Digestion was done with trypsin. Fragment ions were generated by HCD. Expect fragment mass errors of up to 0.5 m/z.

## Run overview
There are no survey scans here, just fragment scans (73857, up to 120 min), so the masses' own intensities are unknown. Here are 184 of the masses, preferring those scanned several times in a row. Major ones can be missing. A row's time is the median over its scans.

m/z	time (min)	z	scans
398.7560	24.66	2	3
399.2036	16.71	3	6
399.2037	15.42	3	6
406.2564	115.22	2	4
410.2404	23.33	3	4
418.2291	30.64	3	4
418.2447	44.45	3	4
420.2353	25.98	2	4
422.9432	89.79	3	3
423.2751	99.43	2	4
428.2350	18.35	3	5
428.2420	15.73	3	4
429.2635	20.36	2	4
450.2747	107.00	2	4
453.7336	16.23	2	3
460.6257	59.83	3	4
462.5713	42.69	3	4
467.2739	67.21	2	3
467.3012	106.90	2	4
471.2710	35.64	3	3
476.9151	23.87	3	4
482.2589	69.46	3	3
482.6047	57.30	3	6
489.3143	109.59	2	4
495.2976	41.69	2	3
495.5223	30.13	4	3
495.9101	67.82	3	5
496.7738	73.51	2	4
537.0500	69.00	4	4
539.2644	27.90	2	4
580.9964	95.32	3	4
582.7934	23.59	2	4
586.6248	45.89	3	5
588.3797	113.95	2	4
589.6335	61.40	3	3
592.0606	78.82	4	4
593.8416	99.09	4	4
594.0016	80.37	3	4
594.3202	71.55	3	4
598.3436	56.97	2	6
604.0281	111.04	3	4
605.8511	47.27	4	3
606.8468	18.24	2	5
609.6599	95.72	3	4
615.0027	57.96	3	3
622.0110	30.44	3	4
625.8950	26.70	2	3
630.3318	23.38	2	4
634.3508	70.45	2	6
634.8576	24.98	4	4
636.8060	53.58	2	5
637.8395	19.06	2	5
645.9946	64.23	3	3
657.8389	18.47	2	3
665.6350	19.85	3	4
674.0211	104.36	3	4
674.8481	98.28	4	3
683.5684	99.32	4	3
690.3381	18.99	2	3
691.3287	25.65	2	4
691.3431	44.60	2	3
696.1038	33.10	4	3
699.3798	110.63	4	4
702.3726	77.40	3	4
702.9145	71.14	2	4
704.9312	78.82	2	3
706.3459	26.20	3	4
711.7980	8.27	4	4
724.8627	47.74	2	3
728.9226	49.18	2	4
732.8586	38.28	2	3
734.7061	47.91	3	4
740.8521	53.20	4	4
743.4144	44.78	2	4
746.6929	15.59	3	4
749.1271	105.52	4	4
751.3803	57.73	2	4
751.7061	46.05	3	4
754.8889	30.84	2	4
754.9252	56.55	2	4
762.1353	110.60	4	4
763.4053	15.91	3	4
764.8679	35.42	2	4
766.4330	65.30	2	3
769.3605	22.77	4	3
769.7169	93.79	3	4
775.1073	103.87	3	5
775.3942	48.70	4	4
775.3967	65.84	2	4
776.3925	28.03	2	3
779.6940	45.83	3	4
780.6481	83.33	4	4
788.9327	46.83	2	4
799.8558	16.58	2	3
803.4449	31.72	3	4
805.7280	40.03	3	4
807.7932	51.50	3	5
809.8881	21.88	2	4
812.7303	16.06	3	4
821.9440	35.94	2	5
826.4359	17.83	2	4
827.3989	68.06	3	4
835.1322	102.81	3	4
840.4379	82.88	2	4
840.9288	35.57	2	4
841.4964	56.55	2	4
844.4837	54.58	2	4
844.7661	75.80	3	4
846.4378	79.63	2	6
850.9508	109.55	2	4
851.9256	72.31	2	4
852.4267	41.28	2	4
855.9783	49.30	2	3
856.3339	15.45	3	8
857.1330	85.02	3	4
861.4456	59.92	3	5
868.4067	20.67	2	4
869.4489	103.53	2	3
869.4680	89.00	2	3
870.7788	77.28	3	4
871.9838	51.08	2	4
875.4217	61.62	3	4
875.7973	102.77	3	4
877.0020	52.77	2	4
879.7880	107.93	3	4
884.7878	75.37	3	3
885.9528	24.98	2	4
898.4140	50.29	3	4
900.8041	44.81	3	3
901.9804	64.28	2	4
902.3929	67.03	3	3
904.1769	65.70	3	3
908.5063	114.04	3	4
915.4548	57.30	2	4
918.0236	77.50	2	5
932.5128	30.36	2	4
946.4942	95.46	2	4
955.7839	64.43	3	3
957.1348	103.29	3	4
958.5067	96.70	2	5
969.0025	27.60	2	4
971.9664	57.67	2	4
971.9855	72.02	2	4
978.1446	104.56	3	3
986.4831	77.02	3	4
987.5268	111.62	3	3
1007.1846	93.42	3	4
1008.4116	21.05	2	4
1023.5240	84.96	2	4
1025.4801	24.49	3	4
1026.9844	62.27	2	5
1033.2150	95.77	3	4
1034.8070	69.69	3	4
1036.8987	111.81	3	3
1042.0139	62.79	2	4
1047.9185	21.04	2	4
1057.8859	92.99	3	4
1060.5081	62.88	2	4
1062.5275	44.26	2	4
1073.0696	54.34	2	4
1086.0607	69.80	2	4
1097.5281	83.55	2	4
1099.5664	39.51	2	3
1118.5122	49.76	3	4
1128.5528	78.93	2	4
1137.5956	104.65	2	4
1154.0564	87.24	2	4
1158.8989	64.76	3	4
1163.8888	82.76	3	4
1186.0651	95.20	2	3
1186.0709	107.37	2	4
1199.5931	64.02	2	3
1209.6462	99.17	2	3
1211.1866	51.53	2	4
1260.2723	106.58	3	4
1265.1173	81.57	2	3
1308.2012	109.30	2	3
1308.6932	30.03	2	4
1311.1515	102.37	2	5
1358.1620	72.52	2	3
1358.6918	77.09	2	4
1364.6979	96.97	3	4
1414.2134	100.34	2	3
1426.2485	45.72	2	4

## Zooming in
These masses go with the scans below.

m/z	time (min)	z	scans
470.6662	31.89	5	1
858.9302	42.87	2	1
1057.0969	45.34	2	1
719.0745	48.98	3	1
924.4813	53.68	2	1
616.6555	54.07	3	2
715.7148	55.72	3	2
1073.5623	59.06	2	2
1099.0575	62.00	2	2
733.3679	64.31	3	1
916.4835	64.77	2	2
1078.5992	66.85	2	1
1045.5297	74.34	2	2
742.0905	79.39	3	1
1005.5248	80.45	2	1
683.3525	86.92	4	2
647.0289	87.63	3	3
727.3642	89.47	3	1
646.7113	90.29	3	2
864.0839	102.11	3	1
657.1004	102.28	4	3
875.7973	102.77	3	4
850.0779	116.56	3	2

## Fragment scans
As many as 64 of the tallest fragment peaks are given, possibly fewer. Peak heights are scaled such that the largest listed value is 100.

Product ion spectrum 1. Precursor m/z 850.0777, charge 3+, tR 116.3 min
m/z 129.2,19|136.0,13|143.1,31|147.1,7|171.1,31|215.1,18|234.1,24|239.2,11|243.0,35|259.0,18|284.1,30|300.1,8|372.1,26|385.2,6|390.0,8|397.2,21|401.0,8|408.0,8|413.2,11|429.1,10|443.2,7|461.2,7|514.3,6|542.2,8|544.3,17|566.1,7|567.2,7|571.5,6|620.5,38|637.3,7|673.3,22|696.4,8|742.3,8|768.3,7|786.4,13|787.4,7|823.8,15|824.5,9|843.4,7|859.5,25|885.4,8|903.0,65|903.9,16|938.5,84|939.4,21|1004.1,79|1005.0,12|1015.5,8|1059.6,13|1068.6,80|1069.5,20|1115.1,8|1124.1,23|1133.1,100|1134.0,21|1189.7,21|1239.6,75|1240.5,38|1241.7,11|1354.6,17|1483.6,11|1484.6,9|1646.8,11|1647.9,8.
Interpreted peaks: 147.1 = y1 +K, 234.1 = y2 +S, 397.2 = y3 +Y, 544.3 = y4 +F, 786.4 = y6 +IE, 885.4 = y7 +V, 443.2 = y7^2, 1239.6 = y10 +PKE, 620.5 = y10^2, 1354.6 = y11 +D, 1483.6 = y12 +E, 742.3 = y12^2, 1646.8 = y13 +Y, 859.5 = y14^2 +A, 903.0 = y15^2 +S, 1004.1 = y17^2 +MA, 1068.6 = y18^2 +E, 1133.1 = y19^2 +E, 1189.7 = y20^2 +I, 171.1 = b2 +GL, 284.1 = b3 +I, 413.2 = b4 +E, 542.2 = b5 +E, 1059.6 = y18-H2O^2, 1124.1 = y19-H2O^2, 143.1 = a2, 385.2 = a4, 514.3 = a5, 673.3 = y5 or b6, 938.5 = y16^2 or b17^2, 136.0 = Imm-Y, 787.4 = y6+i, 1240.5 = y10+i, 1484.6 = y12+i, 1647.9 = y13+i
Possible sequences:
* GLIEEMASAYEDPKEVIEFYSK | 0.99

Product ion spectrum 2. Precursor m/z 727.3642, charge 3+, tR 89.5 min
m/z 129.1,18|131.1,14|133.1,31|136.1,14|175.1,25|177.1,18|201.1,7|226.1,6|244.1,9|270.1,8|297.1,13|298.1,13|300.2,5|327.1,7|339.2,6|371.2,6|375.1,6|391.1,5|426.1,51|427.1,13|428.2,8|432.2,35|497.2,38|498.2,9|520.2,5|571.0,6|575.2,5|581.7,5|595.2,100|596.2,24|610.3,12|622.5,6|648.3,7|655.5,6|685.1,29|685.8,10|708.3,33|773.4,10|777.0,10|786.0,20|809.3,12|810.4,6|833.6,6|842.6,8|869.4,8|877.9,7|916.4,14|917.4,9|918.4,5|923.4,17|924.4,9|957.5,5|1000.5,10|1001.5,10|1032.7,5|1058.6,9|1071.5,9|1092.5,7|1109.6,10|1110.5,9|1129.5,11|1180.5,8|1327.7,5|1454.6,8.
Interpreted peaks: 175.1 = y1 +R, 375.1 = y3 +SI, 432.2 = y4 +G, 595.2 = y5 +Y, 708.3 = y6 +I, 809.3 = y7 +T, 923.4 = y8 +N, 1109.6 = y10 +GE, 1180.5 = y11 +A, 1327.7 = y12 +F, 786.0 = y14^2 +DK, 842.6 = y15^2 +I, 877.9 = y16^2 +A, 426.1 = b3 +[Gln->pyro-Glu]-QWQ, 497.2 = b4 +A, 610.3 = b5 +I, 1000.5 = b8 +DKF, 1071.5 = b9 +A, 1092.5 = y10-NH3, 581.7 = y11-H2O^2, 655.5 = y12-H2O^2, 777.0 = y14-H2O^2, 833.6 = y15-H2O^2, 1454.6 = b13-H2O, 270.1 = y2-H2O or a2, 136.1 = Imm-Y, 498.2 = b4+i, 596.2 = y5+i, 810.4 = y7+i, 924.4 = y8+i
Possible sequences:
* [Gln->pyro-Glu]-QWQAIDKFAGENTIYGSIR | 0.99

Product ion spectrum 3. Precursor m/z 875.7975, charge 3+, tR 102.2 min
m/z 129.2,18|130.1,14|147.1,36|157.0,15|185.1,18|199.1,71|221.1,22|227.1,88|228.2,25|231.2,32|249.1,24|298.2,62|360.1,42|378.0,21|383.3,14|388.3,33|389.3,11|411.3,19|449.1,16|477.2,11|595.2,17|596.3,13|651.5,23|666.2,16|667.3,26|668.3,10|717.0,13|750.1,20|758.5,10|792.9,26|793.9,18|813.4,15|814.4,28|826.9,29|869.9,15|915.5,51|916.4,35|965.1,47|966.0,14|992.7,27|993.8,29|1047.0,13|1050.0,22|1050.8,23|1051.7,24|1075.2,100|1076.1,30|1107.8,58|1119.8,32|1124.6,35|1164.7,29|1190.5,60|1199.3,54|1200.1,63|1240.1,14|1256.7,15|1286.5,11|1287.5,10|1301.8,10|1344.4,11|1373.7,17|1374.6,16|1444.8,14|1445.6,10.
Interpreted peaks: 147.1 = y1 +K, 388.3 = y4 +AAV, 1301.8 = y12, 651.5 = y12^2, 758.5 = y14^2 +VD, 915.5 = y17^2 +GKE, 965.1 = y18^2 +V, 1047.0 = y19^2 +Y, 1075.2 = y20^2 +G, 1124.6 = y21^2 +V, 826.9 = y23^3 +TE, 249.1 = b2 +FT, 378.0 = b3 +E, 477.2 = b4 +V, 1119.8 = b20^2, 1190.5 = b22^2 +AA, 129.2 = y1-H2O, 231.2 = b2-H2O, 360.1 = b3-H2O, 221.1 = a2, 1240.1 = b23^2 or y23^2, 869.9 = parent-H2O^3, 389.3 = y4+i
Possible sequences:
* FTEVGYVGKEVDSIIRDLTDAAVK | 0.99

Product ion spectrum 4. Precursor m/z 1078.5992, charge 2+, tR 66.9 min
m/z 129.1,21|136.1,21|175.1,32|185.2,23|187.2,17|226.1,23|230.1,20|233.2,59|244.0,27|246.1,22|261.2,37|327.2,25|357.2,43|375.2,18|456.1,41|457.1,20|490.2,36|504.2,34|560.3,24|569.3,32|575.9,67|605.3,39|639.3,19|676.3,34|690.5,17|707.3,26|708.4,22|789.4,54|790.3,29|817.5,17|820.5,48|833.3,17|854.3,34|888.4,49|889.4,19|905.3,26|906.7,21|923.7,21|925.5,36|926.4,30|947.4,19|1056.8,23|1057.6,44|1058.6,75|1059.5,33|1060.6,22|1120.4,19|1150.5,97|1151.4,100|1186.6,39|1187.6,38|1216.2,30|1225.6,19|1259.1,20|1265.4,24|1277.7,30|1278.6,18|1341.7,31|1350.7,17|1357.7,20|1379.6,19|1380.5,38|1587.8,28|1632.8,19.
Interpreted peaks: 246.1 = y2 +VK, 504.2 = y6, 605.3 = y7 +T, 676.3 = y8 +A, 789.4 = y9 +L, 888.4 = y10 +V, 1058.6 = y12 +GI, 1186.6 = y13 +Q, 1357.7 = y14 +K[Carbamyl], 1587.8 = y16 +TE, 327.2 = b3 +VIN, 456.1 = b4 +E, 569.3 = b5 +L, 129.1 = y1-H2O, 906.7 = y18-H2O^2, 1350.7 = b12-NH3, 185.2 = a2, 790.3 = y9+i, 889.4 = y10+i, 1059.5 = y12+i
Possible sequences:
* VINELTEK[Carbamyl]QGIVLATGGGSVK | 0.90

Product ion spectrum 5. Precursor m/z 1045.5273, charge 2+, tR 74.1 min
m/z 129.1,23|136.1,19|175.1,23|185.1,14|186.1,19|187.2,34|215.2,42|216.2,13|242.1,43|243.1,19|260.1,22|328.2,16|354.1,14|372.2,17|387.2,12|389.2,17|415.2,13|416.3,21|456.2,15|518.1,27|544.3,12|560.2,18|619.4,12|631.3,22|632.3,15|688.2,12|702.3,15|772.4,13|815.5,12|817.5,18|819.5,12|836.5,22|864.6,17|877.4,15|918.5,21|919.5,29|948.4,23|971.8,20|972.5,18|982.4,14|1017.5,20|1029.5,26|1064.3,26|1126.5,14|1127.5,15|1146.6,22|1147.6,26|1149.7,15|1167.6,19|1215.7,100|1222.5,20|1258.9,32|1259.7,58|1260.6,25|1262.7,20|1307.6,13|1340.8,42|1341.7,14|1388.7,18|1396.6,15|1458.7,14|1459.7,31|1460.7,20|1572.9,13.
Interpreted peaks: 260.1 = y2 +LK, 389.2 = y3 +E, 518.1 = y4 +E, 631.3 = y5 +L, 702.3 = y6 +A, 544.3 = y9^2 +QQE, 187.2 = b2 +DA, 456.2 = b4 +IR, 1259.7 = b11, 1388.7 = b12 +E, 1459.7 = b13 +A, 1572.9 = b14 +L, 972.5 = b17^2 +EEL, 129.1 = y1-H2O, 242.1 = y2-H2O, 372.2 = y3-NH3, 1260.6 = b11+i, 1460.7 = b13+i
Possible sequences:
* DAIRSM[Oxidation]LEAQQEALEELK | 0.95

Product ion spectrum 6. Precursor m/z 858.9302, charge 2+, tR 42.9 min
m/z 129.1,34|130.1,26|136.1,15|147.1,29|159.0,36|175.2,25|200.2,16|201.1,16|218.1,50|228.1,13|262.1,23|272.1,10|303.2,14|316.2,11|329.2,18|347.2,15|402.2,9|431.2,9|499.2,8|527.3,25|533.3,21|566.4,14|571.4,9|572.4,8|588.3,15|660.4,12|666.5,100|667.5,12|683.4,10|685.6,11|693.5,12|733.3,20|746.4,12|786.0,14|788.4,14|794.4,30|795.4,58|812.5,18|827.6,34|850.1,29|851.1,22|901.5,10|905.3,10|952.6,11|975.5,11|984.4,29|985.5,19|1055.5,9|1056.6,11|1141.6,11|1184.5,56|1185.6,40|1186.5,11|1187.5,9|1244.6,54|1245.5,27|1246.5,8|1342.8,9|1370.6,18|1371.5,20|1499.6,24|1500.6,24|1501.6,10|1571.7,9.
Interpreted peaks: -
Possible sequences: unidentified

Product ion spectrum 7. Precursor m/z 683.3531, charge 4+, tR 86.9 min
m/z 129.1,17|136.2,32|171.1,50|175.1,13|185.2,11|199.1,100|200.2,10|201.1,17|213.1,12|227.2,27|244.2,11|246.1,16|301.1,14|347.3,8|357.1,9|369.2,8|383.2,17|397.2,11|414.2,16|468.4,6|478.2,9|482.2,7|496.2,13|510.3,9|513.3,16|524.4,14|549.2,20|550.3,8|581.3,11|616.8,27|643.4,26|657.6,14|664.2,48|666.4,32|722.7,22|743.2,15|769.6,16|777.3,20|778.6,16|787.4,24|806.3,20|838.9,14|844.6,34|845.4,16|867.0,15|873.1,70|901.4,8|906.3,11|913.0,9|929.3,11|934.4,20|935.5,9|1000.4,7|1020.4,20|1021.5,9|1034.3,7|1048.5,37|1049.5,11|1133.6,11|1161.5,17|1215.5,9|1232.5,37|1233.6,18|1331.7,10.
Interpreted peaks: 175.1 = y1 +R, 246.1 = y2 +A, 347.3 = y3 +T, 478.2 = y4 +M, 549.2 = y5 +A, 664.2 = y6 +D, 777.3 = y7 +L, 906.3 = y8 +E, 1020.4 = y9 +N, 1133.6 = y10 +I, 199.1 = b2 +VV, 743.2 = b13^2, 913.0 = b16^2 +LIN, 1034.3 = b18^2 +EL, 171.1 = a2, 136.2 = Imm-Y, 550.3 = y5+i, 1021.5 = y9+i
Possible sequences:
* VVYGATFRFDKEALINELDAMTAR | 0.99

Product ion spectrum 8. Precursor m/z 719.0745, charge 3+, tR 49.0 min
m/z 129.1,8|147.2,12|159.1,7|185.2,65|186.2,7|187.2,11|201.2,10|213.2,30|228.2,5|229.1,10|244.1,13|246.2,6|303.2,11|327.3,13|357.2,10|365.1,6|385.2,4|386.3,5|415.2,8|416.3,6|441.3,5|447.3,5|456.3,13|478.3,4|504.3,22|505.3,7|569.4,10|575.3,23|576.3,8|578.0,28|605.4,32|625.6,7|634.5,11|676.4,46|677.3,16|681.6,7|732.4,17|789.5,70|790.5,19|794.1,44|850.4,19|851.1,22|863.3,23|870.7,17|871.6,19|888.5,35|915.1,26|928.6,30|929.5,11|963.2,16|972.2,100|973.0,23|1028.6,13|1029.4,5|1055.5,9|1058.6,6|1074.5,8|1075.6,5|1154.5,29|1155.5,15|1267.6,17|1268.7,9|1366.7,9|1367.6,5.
Interpreted peaks: -
Possible sequences: unknown

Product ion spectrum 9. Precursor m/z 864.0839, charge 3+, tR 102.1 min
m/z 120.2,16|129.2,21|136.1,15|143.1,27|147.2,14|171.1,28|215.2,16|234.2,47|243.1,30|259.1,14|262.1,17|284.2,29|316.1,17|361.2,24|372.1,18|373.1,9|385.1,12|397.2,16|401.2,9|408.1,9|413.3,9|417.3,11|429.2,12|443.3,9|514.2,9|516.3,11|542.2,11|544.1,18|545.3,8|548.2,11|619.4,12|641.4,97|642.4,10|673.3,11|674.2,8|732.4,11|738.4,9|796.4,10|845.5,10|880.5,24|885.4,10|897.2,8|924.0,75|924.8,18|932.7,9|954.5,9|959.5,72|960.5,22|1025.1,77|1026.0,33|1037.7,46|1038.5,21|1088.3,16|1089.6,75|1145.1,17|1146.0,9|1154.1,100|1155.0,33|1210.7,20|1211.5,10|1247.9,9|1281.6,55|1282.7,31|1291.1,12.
Interpreted peaks: -
Possible sequences: not identified

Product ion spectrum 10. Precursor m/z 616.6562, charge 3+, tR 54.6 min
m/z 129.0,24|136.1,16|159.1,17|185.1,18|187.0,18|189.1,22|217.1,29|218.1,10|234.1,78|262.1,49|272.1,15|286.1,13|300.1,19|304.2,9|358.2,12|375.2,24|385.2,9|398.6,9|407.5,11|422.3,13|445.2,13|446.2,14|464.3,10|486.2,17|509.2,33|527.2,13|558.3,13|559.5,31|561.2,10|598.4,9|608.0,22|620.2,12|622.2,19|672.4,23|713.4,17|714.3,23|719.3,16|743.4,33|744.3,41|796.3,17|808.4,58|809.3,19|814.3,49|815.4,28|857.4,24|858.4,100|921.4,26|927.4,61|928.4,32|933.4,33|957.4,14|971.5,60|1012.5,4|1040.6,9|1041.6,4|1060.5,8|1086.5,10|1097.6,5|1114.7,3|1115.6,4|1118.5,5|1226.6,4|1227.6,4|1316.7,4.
Interpreted peaks: 218.1 = y2 +AK, 509.2 = y5 +SGM[Oxidation], 622.2 = y6 +L, 808.4 = y8 +GE, 921.4 = y9 +I, 187.0 = b2 +VS, 527.2 = b5 +RPS, 598.4 = b6 +A, 300.1 = b6^2, 713.4 = b7 +D, 814.3 = b8 +T, 927.4 = b9 +I, 464.3 = b9^2, 1040.6 = b10 +I, 1097.6 = b11 +G, 1226.6 = b12 +E, 714.3 = b14^2 +LS, 129.0 = y1-H2O, 1118.5 = y11-NH3, 559.5 = y11-H2O^2, 744.3 = y15-H2O^2, 796.3 = b8-H2O, 159.1 = a2, 1012.5 = a10, 422.3 = y4 or b4-H2O, 809.3 = y8+i, 815.4 = b8+i, 928.4 = b9+i, 1041.6 = b10+i, 1227.6 = b12+i
Possible sequences:
* VSRPSADTIIGELSGM[Oxidation]AK | 0.99

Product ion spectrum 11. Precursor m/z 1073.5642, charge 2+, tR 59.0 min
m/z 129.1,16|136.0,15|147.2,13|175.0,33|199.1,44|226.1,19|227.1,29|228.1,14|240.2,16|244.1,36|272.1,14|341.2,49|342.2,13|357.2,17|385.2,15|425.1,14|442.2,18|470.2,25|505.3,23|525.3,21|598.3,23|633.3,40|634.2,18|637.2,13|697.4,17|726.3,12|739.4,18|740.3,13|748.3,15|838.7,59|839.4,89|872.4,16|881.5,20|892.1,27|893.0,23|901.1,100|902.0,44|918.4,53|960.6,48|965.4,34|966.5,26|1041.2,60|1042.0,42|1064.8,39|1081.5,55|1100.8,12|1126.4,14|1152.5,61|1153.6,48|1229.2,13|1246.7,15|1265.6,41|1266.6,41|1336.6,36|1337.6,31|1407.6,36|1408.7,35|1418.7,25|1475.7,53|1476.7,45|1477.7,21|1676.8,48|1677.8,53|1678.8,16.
Interpreted peaks: 175.0 = y1 +R, 505.3 = y5, 633.3 = y6 +K, 748.3 = y7 +D, 918.4 = y9 +GL, 1081.5 = y10 +Y, 1152.5 = y11 +A, 1265.6 = y12 +L, 1336.6 = y13 +A, 1407.6 = y14 +A, 1676.8 = y17 +PTA, 839.4 = y17^2, 960.6 = y19^2 +NE, 227.1 = b2 +II, 341.2 = b3 +N, 470.2 = b4 +E, 739.4 = b7 +PTA, 881.5 = b9 +AA, 272.1 = y2-H2O, 199.1 = a2, 442.2 = a4, 1064.8 = parent-H2O^2, 136.0 = Imm-Y, 634.2 = y6+i, 1153.6 = y11+i, 1266.6 = y12+i, 1337.6 = y13+i, 1408.7 = y14+i, 1677.8 = y17+i
Possible sequences:
* IINEPTAAALAYGLDKGTGN[Deamidated]R | 0.85

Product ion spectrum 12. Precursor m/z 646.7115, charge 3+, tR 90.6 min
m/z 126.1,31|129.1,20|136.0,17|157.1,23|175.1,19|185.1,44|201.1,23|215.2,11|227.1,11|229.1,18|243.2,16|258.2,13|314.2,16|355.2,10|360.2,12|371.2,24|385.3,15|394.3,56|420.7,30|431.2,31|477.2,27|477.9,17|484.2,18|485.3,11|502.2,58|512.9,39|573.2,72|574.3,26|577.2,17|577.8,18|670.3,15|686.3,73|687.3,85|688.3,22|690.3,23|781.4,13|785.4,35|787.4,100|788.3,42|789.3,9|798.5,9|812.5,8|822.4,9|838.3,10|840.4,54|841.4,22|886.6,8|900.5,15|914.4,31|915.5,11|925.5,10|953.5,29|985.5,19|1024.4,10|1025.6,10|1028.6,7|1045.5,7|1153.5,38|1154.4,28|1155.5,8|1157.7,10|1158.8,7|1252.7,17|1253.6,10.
Interpreted peaks: 175.1 = y1 +R, 360.2 = y3 +NA, 431.2 = y4 +A, 502.2 = y5 +A, 573.2 = y6 +A, 686.3 = y7 +L, 785.4 = y8 +V, 914.4 = y9 +E, 985.5 = y10 +A, 670.3 = b6, 840.4 = b7 +K[Trimethyl], 420.7 = b7^2, 953.5 = b8 +L, 477.2 = b8^2, 1024.4 = b9 +A, 512.9 = b9^2, 1153.5 = b10 +E, 577.8 = b10^2, 1252.7 = b11 +V, 157.1 = y1-H2O, 229.1 = y2-NH3, 822.4 = b7-H2O, 129.1 = a1, 812.5 = a7, 925.5 = a8, 484.2 = y5-H2O or y10-H2O^2, 781.4 = b15-NH3^2 or b15-H2O^2, 574.3 = y6+i, 841.4 = b7+i, 915.5 = y9+i, 1154.4 = b10+i, 1253.6 = b11+i
Possible sequences:
* RAELEAK[Trimethyl]LAEVLAAANAR | 0.90

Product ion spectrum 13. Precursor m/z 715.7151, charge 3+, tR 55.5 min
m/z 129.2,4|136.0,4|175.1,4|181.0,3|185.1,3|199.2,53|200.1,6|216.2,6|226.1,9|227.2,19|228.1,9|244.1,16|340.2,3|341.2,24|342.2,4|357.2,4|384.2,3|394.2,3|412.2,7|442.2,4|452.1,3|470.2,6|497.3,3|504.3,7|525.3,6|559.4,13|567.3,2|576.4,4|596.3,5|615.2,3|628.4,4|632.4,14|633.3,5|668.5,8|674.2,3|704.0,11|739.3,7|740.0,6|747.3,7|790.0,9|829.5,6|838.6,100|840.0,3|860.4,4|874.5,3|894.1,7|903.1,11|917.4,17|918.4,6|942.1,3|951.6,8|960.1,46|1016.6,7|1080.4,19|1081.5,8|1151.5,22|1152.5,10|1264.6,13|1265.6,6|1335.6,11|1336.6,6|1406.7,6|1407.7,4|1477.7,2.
Relative to scan 11, the neutral mass is about 0.99 Da lighter. Shared peaks include that scan's b2, b3, b4 and y1.
Interpreted peaks: 175.1 = y1 +R, 504.3 = y5, 632.4 = y6 +K, 747.3 = y7 +D, 860.4 = y8 +L, 917.4 = y9 +G, 1080.4 = y10 +Y, 1151.5 = y11 +A, 576.4 = y11^2, 1264.6 = y12 +L, 1335.6 = y13 +A, 1406.7 = y14 +A, 704.0 = y14^2, 1477.7 = y15 +A, 790.0 = y16^2 +T, 838.6 = y17^2 +P, 559.4 = y17^3, 903.1 = y18^2 +E, 960.1 = y19^2 +N, 1016.6 = y20^2 +I, 227.2 = b2 +II, 341.2 = b3 +N, 470.2 = b4 +E, 567.3 = b5 +P, 829.5 = y17-H2O^2, 452.1 = b4-H2O, 199.2 = a2, 442.2 = a4, 136.0 = Imm-Y, 633.3 = y6+i, 918.4 = y9+i, 1081.5 = y10+i, 1152.5 = y11+i, 1265.6 = y12+i, 1336.6 = y13+i, 1407.7 = y14+i
Possible sequences:
* IINEPTAAALAYGLDKGTGNR | 0.99

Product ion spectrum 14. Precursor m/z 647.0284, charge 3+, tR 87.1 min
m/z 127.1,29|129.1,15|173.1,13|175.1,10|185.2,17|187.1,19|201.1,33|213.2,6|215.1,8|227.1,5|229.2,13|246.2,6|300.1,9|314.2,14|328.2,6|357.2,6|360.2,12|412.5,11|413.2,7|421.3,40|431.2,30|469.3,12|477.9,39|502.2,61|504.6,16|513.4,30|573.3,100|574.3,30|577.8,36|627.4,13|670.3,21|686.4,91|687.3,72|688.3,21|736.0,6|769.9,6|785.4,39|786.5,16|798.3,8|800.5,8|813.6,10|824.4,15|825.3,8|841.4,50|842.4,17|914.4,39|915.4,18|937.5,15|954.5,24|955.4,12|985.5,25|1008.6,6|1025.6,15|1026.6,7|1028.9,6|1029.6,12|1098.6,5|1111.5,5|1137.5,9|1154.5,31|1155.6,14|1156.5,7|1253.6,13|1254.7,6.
Compared with scan 12, the neutral mass is about 0.95 Da heavier. Recurring here: scan 12's y3, y4, y5, y6, y7, y8, y9 and y10.
Interpreted peaks: 175.1 = y1 +R, 246.2 = y2 +A, 360.2 = y3 +N, 431.2 = y4 +A, 502.2 = y5 +A, 573.3 = y6 +A, 686.4 = y7 +L, 785.4 = y8 +V, 914.4 = y9 +E, 985.5 = y10 +A, 1098.6 = y11 +L, 357.2 = b3 +RAE, 300.1 = b5^2 +LE, 670.3 = b6 +A, 841.4 = b7 +K[Carbamyl], 421.3 = b7^2, 954.5 = b8 +L, 477.9 = b8^2, 1025.6 = b9 +A, 513.4 = b9^2, 1154.5 = b10 +E, 577.8 = b10^2, 1253.6 = b11 +V, 627.4 = b11^2, 229.2 = y2-NH3, 413.2 = y4-H2O, 824.4 = b7-NH3, 937.5 = b8-NH3, 1008.6 = b9-NH3, 1137.5 = b10-NH3, 129.1 = a1, 574.3 = y6+i, 786.5 = y8+i, 825.3 = b7-NH3+i, 842.4 = b7+i, 915.4 = y9+i, 955.4 = b8+i, 1026.6 = b9+i, 1155.6 = b10+i, 1254.7 = b11+i
Possible sequences:
* RAELEAK[Carbamyl]LAEVLAAANAR | 0.90

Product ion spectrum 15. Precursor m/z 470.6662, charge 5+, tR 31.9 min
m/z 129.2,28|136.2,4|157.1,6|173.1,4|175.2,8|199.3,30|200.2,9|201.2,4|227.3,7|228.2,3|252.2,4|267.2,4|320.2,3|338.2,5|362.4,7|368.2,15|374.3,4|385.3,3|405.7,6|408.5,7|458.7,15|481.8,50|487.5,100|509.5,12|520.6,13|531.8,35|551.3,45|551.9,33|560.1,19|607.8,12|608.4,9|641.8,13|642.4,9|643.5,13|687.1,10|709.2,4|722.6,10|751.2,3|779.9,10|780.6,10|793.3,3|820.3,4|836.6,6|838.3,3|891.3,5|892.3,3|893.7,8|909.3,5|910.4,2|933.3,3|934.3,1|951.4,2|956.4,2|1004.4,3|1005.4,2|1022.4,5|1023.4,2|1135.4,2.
Interpreted peaks: 175.2 = y1 +R, 408.5 = y8^2, 487.5 = y10^2 +GT, 551.3 = y11^2 +K, 368.2 = y11^3, 607.8 = y12^2 +I, 405.7 = y12^3, 643.5 = y13^2 +A, 687.1 = y14^2 +S, 722.6 = y15^2 +A, 779.9 = y16^2 +D, 520.6 = y16^3, 836.6 = y17^2 +L, 893.7 = y18^2 +N, 641.8 = y19^3 +H, 227.3 = b2 +LL, 157.1 = y1-H2O, 642.4 = y6-NH3, 199.3 = a2, 458.7 = y14^3 or y9^2
Possible sequences:
* LLAEHNLDASAIKGTGVGGRLTR | 0.99

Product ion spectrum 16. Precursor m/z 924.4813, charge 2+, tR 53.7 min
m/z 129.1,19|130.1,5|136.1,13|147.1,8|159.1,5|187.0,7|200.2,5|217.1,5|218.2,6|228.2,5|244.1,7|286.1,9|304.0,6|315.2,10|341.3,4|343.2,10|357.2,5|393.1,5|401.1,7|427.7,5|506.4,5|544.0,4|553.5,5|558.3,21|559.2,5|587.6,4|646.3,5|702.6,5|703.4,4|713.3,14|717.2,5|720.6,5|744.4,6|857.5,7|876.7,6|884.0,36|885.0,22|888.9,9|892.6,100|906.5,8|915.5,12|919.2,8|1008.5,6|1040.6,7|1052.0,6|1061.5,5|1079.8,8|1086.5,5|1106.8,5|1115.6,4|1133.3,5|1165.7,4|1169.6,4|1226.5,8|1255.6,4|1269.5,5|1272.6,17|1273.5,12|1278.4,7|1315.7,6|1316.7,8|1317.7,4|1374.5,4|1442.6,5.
The same neutral mass as scan 10, in a different charge state. Shared peaks include that scan's b2, b7, b10, b12 and y2.
Interpreted peaks: 147.1 = y1 +K, 218.2 = y2 +A, 187.0 = b2 +VS, 343.2 = b3 +R, 713.3 = b7, 1040.6 = b10 +TII, 1226.5 = b12 +GE, 129.1 = y1-H2O, 200.2 = y2-H2O, 159.1 = a2, 315.2 = a3, 915.5 = parent-H2O^2
Possible sequences:
* VSRPSADTIIGELSGM[Oxidation]AK | 0.90

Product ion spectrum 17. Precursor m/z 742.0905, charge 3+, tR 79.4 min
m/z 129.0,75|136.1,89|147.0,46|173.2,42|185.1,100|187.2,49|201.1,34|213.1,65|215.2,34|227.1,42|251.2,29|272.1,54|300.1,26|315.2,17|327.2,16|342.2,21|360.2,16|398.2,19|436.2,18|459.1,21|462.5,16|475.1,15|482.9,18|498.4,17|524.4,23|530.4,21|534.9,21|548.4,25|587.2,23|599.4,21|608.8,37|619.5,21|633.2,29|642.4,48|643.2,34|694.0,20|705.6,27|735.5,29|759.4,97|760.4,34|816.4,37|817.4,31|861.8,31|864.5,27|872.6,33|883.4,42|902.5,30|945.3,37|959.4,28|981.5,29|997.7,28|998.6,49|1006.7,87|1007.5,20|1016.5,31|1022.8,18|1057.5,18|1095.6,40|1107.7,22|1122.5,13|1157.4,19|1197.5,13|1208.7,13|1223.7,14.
Interpreted peaks: 147.0 = y1 +K, 360.2 = y3 +NV, 459.1 = y4 +V, 587.2 = y5 +Q, 759.4 = y7 +GD, 872.6 = y8 +L, 959.4 = y9 +S, 1016.5 = y10 +G, 998.6 = y19^2, 1095.6 = b10, 548.4 = b10^2, 1208.7 = b11 +L, 633.2 = b12^2 +G, 883.4 = b17^2, 129.0 = y1-H2O, 201.1 = a2, 342.2 = b3 or y3-H2O, 760.4 = y7+i
Possible sequences:
* Q[Deamidated]VILLDKVANLGSLGDQVNVK | 0.98

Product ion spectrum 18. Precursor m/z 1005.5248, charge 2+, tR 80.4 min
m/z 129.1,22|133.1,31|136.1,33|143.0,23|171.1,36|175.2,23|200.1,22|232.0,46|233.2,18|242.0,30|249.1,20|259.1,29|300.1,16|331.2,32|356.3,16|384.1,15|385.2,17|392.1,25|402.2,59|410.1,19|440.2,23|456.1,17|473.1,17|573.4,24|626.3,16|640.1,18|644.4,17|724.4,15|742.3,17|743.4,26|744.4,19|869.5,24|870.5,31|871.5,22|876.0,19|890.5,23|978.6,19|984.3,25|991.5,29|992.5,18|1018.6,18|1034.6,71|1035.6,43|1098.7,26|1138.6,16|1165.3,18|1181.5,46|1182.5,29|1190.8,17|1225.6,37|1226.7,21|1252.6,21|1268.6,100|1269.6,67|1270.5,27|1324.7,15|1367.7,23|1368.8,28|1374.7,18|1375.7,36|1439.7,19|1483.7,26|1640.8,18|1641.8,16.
Interpreted peaks: 175.2 = y1 +R, 232.0 = y2 +G, 331.2 = y3 +V, 402.2 = y4 +A, 573.4 = y5 +K[Carbamyl], 743.4 = y7 +GL, 890.5 = y8 +F, 1034.6 = y10 +GS, 1181.5 = y11 +F, 1268.6 = y12 +S, 1367.7 = y13 +V, 1640.8 = y16 +GTD, 171.1 = b2 +GL, 242.0 = b3 +A, 742.3 = b8, 1324.7 = b14, 384.1 = y4-H2O, 385.2 = y4-NH3, 410.1 = b5-NH3, 626.3 = b7-NH3, 724.4 = b8-H2O, 143.0 = a2, 1035.6 = y10+i, 1182.5 = y11+i, 1269.6 = y12+i, 1641.8 = y16+i
Possible sequences:
* GLAQGTDVSFGSFGLK[Carbamyl]AVGR | 0.90

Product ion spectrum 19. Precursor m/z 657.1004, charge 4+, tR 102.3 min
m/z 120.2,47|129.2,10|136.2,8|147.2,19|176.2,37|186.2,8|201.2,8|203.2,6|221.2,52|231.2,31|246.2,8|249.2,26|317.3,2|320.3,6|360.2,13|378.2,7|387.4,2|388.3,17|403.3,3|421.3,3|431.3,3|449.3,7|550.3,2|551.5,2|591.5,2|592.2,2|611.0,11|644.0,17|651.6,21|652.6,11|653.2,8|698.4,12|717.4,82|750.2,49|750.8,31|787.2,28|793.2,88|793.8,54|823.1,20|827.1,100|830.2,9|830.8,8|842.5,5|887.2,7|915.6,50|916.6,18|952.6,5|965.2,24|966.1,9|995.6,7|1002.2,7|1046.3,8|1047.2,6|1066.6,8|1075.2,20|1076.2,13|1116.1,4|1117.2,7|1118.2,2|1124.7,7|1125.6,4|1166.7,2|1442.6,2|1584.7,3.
The same neutral mass as scan 3, at another charge and at about the same time. Shared peaks include scan 3's b3, y1, y4, y12^2, y17^2, y18^2, y20^2 and y21^2.
Interpreted peaks: 147.2 = y1 +K, 246.2 = y2 +V, 317.3 = y3 +A, 388.3 = y4 +A, 717.4 = y7 +LTD, 551.5 = y10^2 +IRD, 651.6 = y12^2 +SI, 823.1 = y15^2 +EVD, 887.2 = y16^2 +K, 915.6 = y17^2 +G, 611.0 = y17^3, 965.2 = y18^2 +V, 644.0 = y18^3, 698.4 = y19^3 +Y, 1075.2 = y20^2 +G, 1124.7 = y21^2 +V, 750.2 = y21^3, 793.2 = y22^3 +E, 249.2 = b2 +FT, 378.2 = b3 +E, 129.2 = y1-H2O, 231.2 = b2-H2O, 360.2 = b3-H2O, 221.2 = a2, 449.3 = a4, 827.1 = y23^3 or b23^3, 120.2 = Imm-F, 136.2 = Imm-Y
Possible sequences:
* FTEVGYVGKEVDSIIRDLTDAAVK | 0.99

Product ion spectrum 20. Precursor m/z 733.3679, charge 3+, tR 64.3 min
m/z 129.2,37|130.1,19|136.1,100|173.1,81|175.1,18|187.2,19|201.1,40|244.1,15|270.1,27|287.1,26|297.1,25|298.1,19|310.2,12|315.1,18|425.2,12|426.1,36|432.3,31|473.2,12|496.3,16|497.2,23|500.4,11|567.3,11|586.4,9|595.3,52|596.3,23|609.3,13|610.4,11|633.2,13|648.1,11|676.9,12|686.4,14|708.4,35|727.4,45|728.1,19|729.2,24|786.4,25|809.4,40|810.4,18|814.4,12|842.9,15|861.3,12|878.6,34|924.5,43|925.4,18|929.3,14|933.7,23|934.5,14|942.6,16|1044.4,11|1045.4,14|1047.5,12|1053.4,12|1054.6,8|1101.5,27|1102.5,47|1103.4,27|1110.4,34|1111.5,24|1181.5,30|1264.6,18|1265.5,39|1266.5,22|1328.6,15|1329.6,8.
Relative to scan 2, the neutral mass is about 18.01 Da heavier. Recurring here: scan 2's y1, y4, y5, y6, y7, y14^2 and y15^2.
Interpreted peaks: 175.1 = y1 +R, 432.3 = y4 +GSI, 595.3 = y5 +Y, 708.4 = y6 +I, 809.4 = y7 +T, 924.5 = y8 +N[Deamidated], 1053.4 = y9 +E, 1110.4 = y10 +G, 1181.5 = y11 +A, 1328.6 = y12 +F, 729.2 = y13^2 +K, 786.4 = y14^2 +D, 842.9 = y15^2 +I, 878.6 = y16^2 +A, 942.6 = y17^2 +Q, 315.1 = b2 +QW, 270.1 = y2-H2O, 297.1 = b2-H2O, 425.2 = b3-H2O, 426.1 = b3-NH3, 497.2 = b4-NH3, 609.3 = b5-H2O, 686.4 = b12-H2O^2, 287.1 = a2, 727.4 = parent-H2O^3, 136.1 = Imm-Y, 596.3 = y5+i, 810.4 = y7+i, 925.4 = y8+i, 1111.5 = y10+i, 1329.6 = y12+i
Possible sequences:
* QWQAIDKFAGEN[Deamidated]TIYGSIR | 0.98

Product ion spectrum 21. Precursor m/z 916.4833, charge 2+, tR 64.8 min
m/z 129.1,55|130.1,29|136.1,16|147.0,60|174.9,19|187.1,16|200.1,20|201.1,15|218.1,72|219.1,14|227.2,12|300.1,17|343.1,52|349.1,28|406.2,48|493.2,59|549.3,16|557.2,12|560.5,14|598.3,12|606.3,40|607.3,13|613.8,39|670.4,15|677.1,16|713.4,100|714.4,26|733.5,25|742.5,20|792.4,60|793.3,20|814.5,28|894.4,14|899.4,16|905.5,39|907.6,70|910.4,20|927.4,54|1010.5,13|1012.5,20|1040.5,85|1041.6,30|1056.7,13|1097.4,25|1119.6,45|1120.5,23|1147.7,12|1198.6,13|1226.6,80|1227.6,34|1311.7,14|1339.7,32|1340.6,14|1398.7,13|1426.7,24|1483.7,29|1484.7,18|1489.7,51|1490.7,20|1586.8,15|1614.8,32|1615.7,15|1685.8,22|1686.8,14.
Compared with scan 10, this peptide measures about 15.99 Da lighter. The peaks in common include that scan's b2, b6, b7, b9, b10, b11, b12 and y2. Shifted by that mass: scan 10's y5 to 493.2, y6 to 606.3, y8 to 792.4, y9 to 905.5.
Interpreted peaks: 147.0 = y1 +K, 218.1 = y2 +A, 349.1 = y3 +M, 406.2 = y4 +G, 493.2 = y5 +S, 606.3 = y6 +L, 792.4 = y8 +GE, 905.5 = y9 +I, 1119.6 = y11 +TI, 560.5 = y11^2, 1489.7 = y15, 187.1 = b2 +VS, 343.1 = b3 +R, 598.3 = b6 +PSA, 713.4 = b7 +D, 927.4 = b9 +TI, 1040.5 = b10 +I, 1097.4 = b11 +G, 549.3 = b11^2, 1226.6 = b12 +E, 613.8 = b12^2, 1339.7 = b13 +L, 670.4 = b13^2, 1426.7 = b14 +S, 1483.7 = b15 +G, 742.5 = b15^2, 1614.8 = b16 +M, 1685.8 = b17 +A, 129.1 = y1-H2O, 200.1 = y2-H2O, 910.4 = b9-NH3, 899.4 = a9, 1012.5 = a10, 1198.6 = a12, 1311.7 = a13, 1398.7 = a14, 1586.8 = a16, 814.5 = y16-H2O^2 or b8, 907.6 = parent-H2O^2, 607.3 = y6+i, 714.4 = b7+i, 793.3 = y8+i, 1041.6 = b10+i, 1120.5 = y11+i, 1227.6 = b12+i, 1340.6 = b13+i, 1484.7 = b15+i, 1490.7 = y15+i, 1615.7 = b16+i, 1686.8 = b17+i
Possible sequences:
* VSRPSADTIIGELSGMAK | 0.99

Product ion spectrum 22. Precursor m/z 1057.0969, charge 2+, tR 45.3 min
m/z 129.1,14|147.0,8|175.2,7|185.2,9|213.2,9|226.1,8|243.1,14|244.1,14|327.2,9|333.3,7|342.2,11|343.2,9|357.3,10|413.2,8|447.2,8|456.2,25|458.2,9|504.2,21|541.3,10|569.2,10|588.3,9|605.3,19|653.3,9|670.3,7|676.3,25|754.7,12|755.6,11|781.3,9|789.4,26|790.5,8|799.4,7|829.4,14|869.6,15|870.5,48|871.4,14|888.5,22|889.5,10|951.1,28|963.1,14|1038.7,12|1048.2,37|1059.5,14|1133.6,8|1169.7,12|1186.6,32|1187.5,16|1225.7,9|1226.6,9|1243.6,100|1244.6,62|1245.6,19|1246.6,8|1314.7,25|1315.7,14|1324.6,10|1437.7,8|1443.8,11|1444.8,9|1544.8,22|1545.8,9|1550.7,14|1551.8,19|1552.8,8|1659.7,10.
Compared with scan 4, this peptide measures about 43.00 Da lighter. The peaks in common include that scan's b4, b5, y6, y7, y8, y9, y10 and y13. Shifted by that mass: scan 4's y14 to 1314.7, y16 to 1544.8.
Interpreted peaks: 147.0 = y1 +K, 333.3 = y3 +SV, 447.2 = y5 +GG, 504.2 = y6 +G, 605.3 = y7 +T, 676.3 = y8 +A, 789.4 = y9 +L, 888.5 = y10 +V, 1186.6 = y13 +QGI, 1314.7 = y14 +K, 1443.8 = y15 +E, 1544.8 = y16 +T, 829.4 = y17^2 +L, 951.1 = y19^2 +NE, 213.2 = b2 +VI, 327.2 = b3 +N, 456.2 = b4 +E, 569.2 = b5 +L, 670.3 = b6 +T, 799.4 = b7 +E, 1225.7 = b11, 1324.6 = b12 +V, 1437.7 = b13 +L, 129.1 = y1-H2O, 588.3 = y7-NH3, 870.5 = y10-H2O, 1169.7 = y13-NH3, 653.3 = b6-NH3, 781.3 = b7-H2O, 185.2 = a2, 541.3 = a5, 1048.2 = parent-H2O^2, 790.5 = y9+i, 889.5 = y10+i, 1187.5 = y13+i, 1315.7 = y14+i, 1444.8 = y15+i, 1545.8 = y16+i
Possible sequences:
* VINELTEKQGIVLATGGGSVK | 0.99

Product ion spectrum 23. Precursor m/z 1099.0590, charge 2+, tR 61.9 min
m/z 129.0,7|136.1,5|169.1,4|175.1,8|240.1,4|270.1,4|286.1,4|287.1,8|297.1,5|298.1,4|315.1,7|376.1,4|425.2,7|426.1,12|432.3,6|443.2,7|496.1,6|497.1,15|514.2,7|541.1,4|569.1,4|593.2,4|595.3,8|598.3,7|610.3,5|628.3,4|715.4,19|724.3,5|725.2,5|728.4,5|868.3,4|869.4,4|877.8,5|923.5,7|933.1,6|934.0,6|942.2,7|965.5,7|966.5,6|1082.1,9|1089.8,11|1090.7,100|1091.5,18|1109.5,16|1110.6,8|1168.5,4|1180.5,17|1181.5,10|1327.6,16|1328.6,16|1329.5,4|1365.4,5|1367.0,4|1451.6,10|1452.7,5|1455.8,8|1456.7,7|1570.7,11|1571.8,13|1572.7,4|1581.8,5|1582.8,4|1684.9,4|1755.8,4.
Against scan 20, this peptide measures about 0.98 Da lighter. Shared peaks include scan 20's b2, y1, y4, y5 and y17^2.
Interpreted peaks: 175.1 = y1 +R, 432.3 = y4 +GSI, 595.3 = y5 +Y, 923.5 = y8 +NTI, 1109.5 = y10 +GE, 1180.5 = y11 +A, 1327.6 = y12 +F, 1455.8 = y13 +K, 728.4 = y13^2, 1570.7 = y14 +D, 942.2 = y17^2 +QAI, 315.1 = b2 +QW, 443.2 = b3 +Q, 514.2 = b4 +A, 270.1 = y2-H2O, 297.1 = b2-H2O, 425.2 = b3-H2O, 426.1 = b3-NH3, 496.1 = b4-H2O, 497.1 = b4-NH3, 610.3 = b5-NH3, 724.3 = b6-H2O, 725.2 = b6-NH3, 287.1 = a2, 1089.8 = parent-H2O^2, 136.1 = Imm-Y, 1110.6 = y10+i, 1181.5 = y11+i, 1328.6 = y12+i, 1456.7 = y13+i, 1571.8 = y14+i
Possible sequences:
* QWQAIDKFAGENTIYGSIR | 0.99

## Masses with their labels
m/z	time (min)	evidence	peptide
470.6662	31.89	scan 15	LLAEHNLDASAIKGTGVGGRLTR
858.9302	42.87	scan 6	not assigned
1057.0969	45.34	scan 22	VINELTEKQGIVLATGGGSVK
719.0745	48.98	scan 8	not assigned
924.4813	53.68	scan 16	VSRPSADTIIGELSGM[Oxidation]AK
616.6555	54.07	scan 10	VSRPSADTIIGELSGM[Oxidation]AK
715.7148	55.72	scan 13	IINEPTAAALAYGLDKGTGNR
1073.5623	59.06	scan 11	IINEPTAAALAYGLDKGTGN[Deamidated]R
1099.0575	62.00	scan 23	QWQAIDKFAGENTIYGSIR
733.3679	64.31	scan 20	QWQAIDKFAGEN[Deamidated]TIYGSIR
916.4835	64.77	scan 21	VSRPSADTIIGELSGMAK
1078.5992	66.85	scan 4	VINELTEK[Carbamyl]QGIVLATGGGSVK
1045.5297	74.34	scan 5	DAIRSM[Oxidation]LEAQQEALEELK
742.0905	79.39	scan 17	Q[Deamidated]VILLDKVANLGSLGDQVNVK
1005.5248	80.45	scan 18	GLAQGTDVSFGSFGLK[Carbamyl]AVGR
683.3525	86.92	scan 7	VVYGATFRFDKEALINELDAMTAR
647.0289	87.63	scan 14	RAELEAK[Carbamyl]LAEVLAAANAR
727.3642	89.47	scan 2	[Gln->pyro-Glu]-QWQAIDKFAGENTIYGSIR
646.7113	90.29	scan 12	RAELEAK[Trimethyl]LAEVLAAANAR
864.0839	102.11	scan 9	not assigned
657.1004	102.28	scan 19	FTEVGYVGKEVDSIIRDLTDAAVK
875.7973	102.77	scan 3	FTEVGYVGKEVDSIIRDLTDAAVK
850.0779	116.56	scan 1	GLIEEMASAYEDPKEVIEFYSK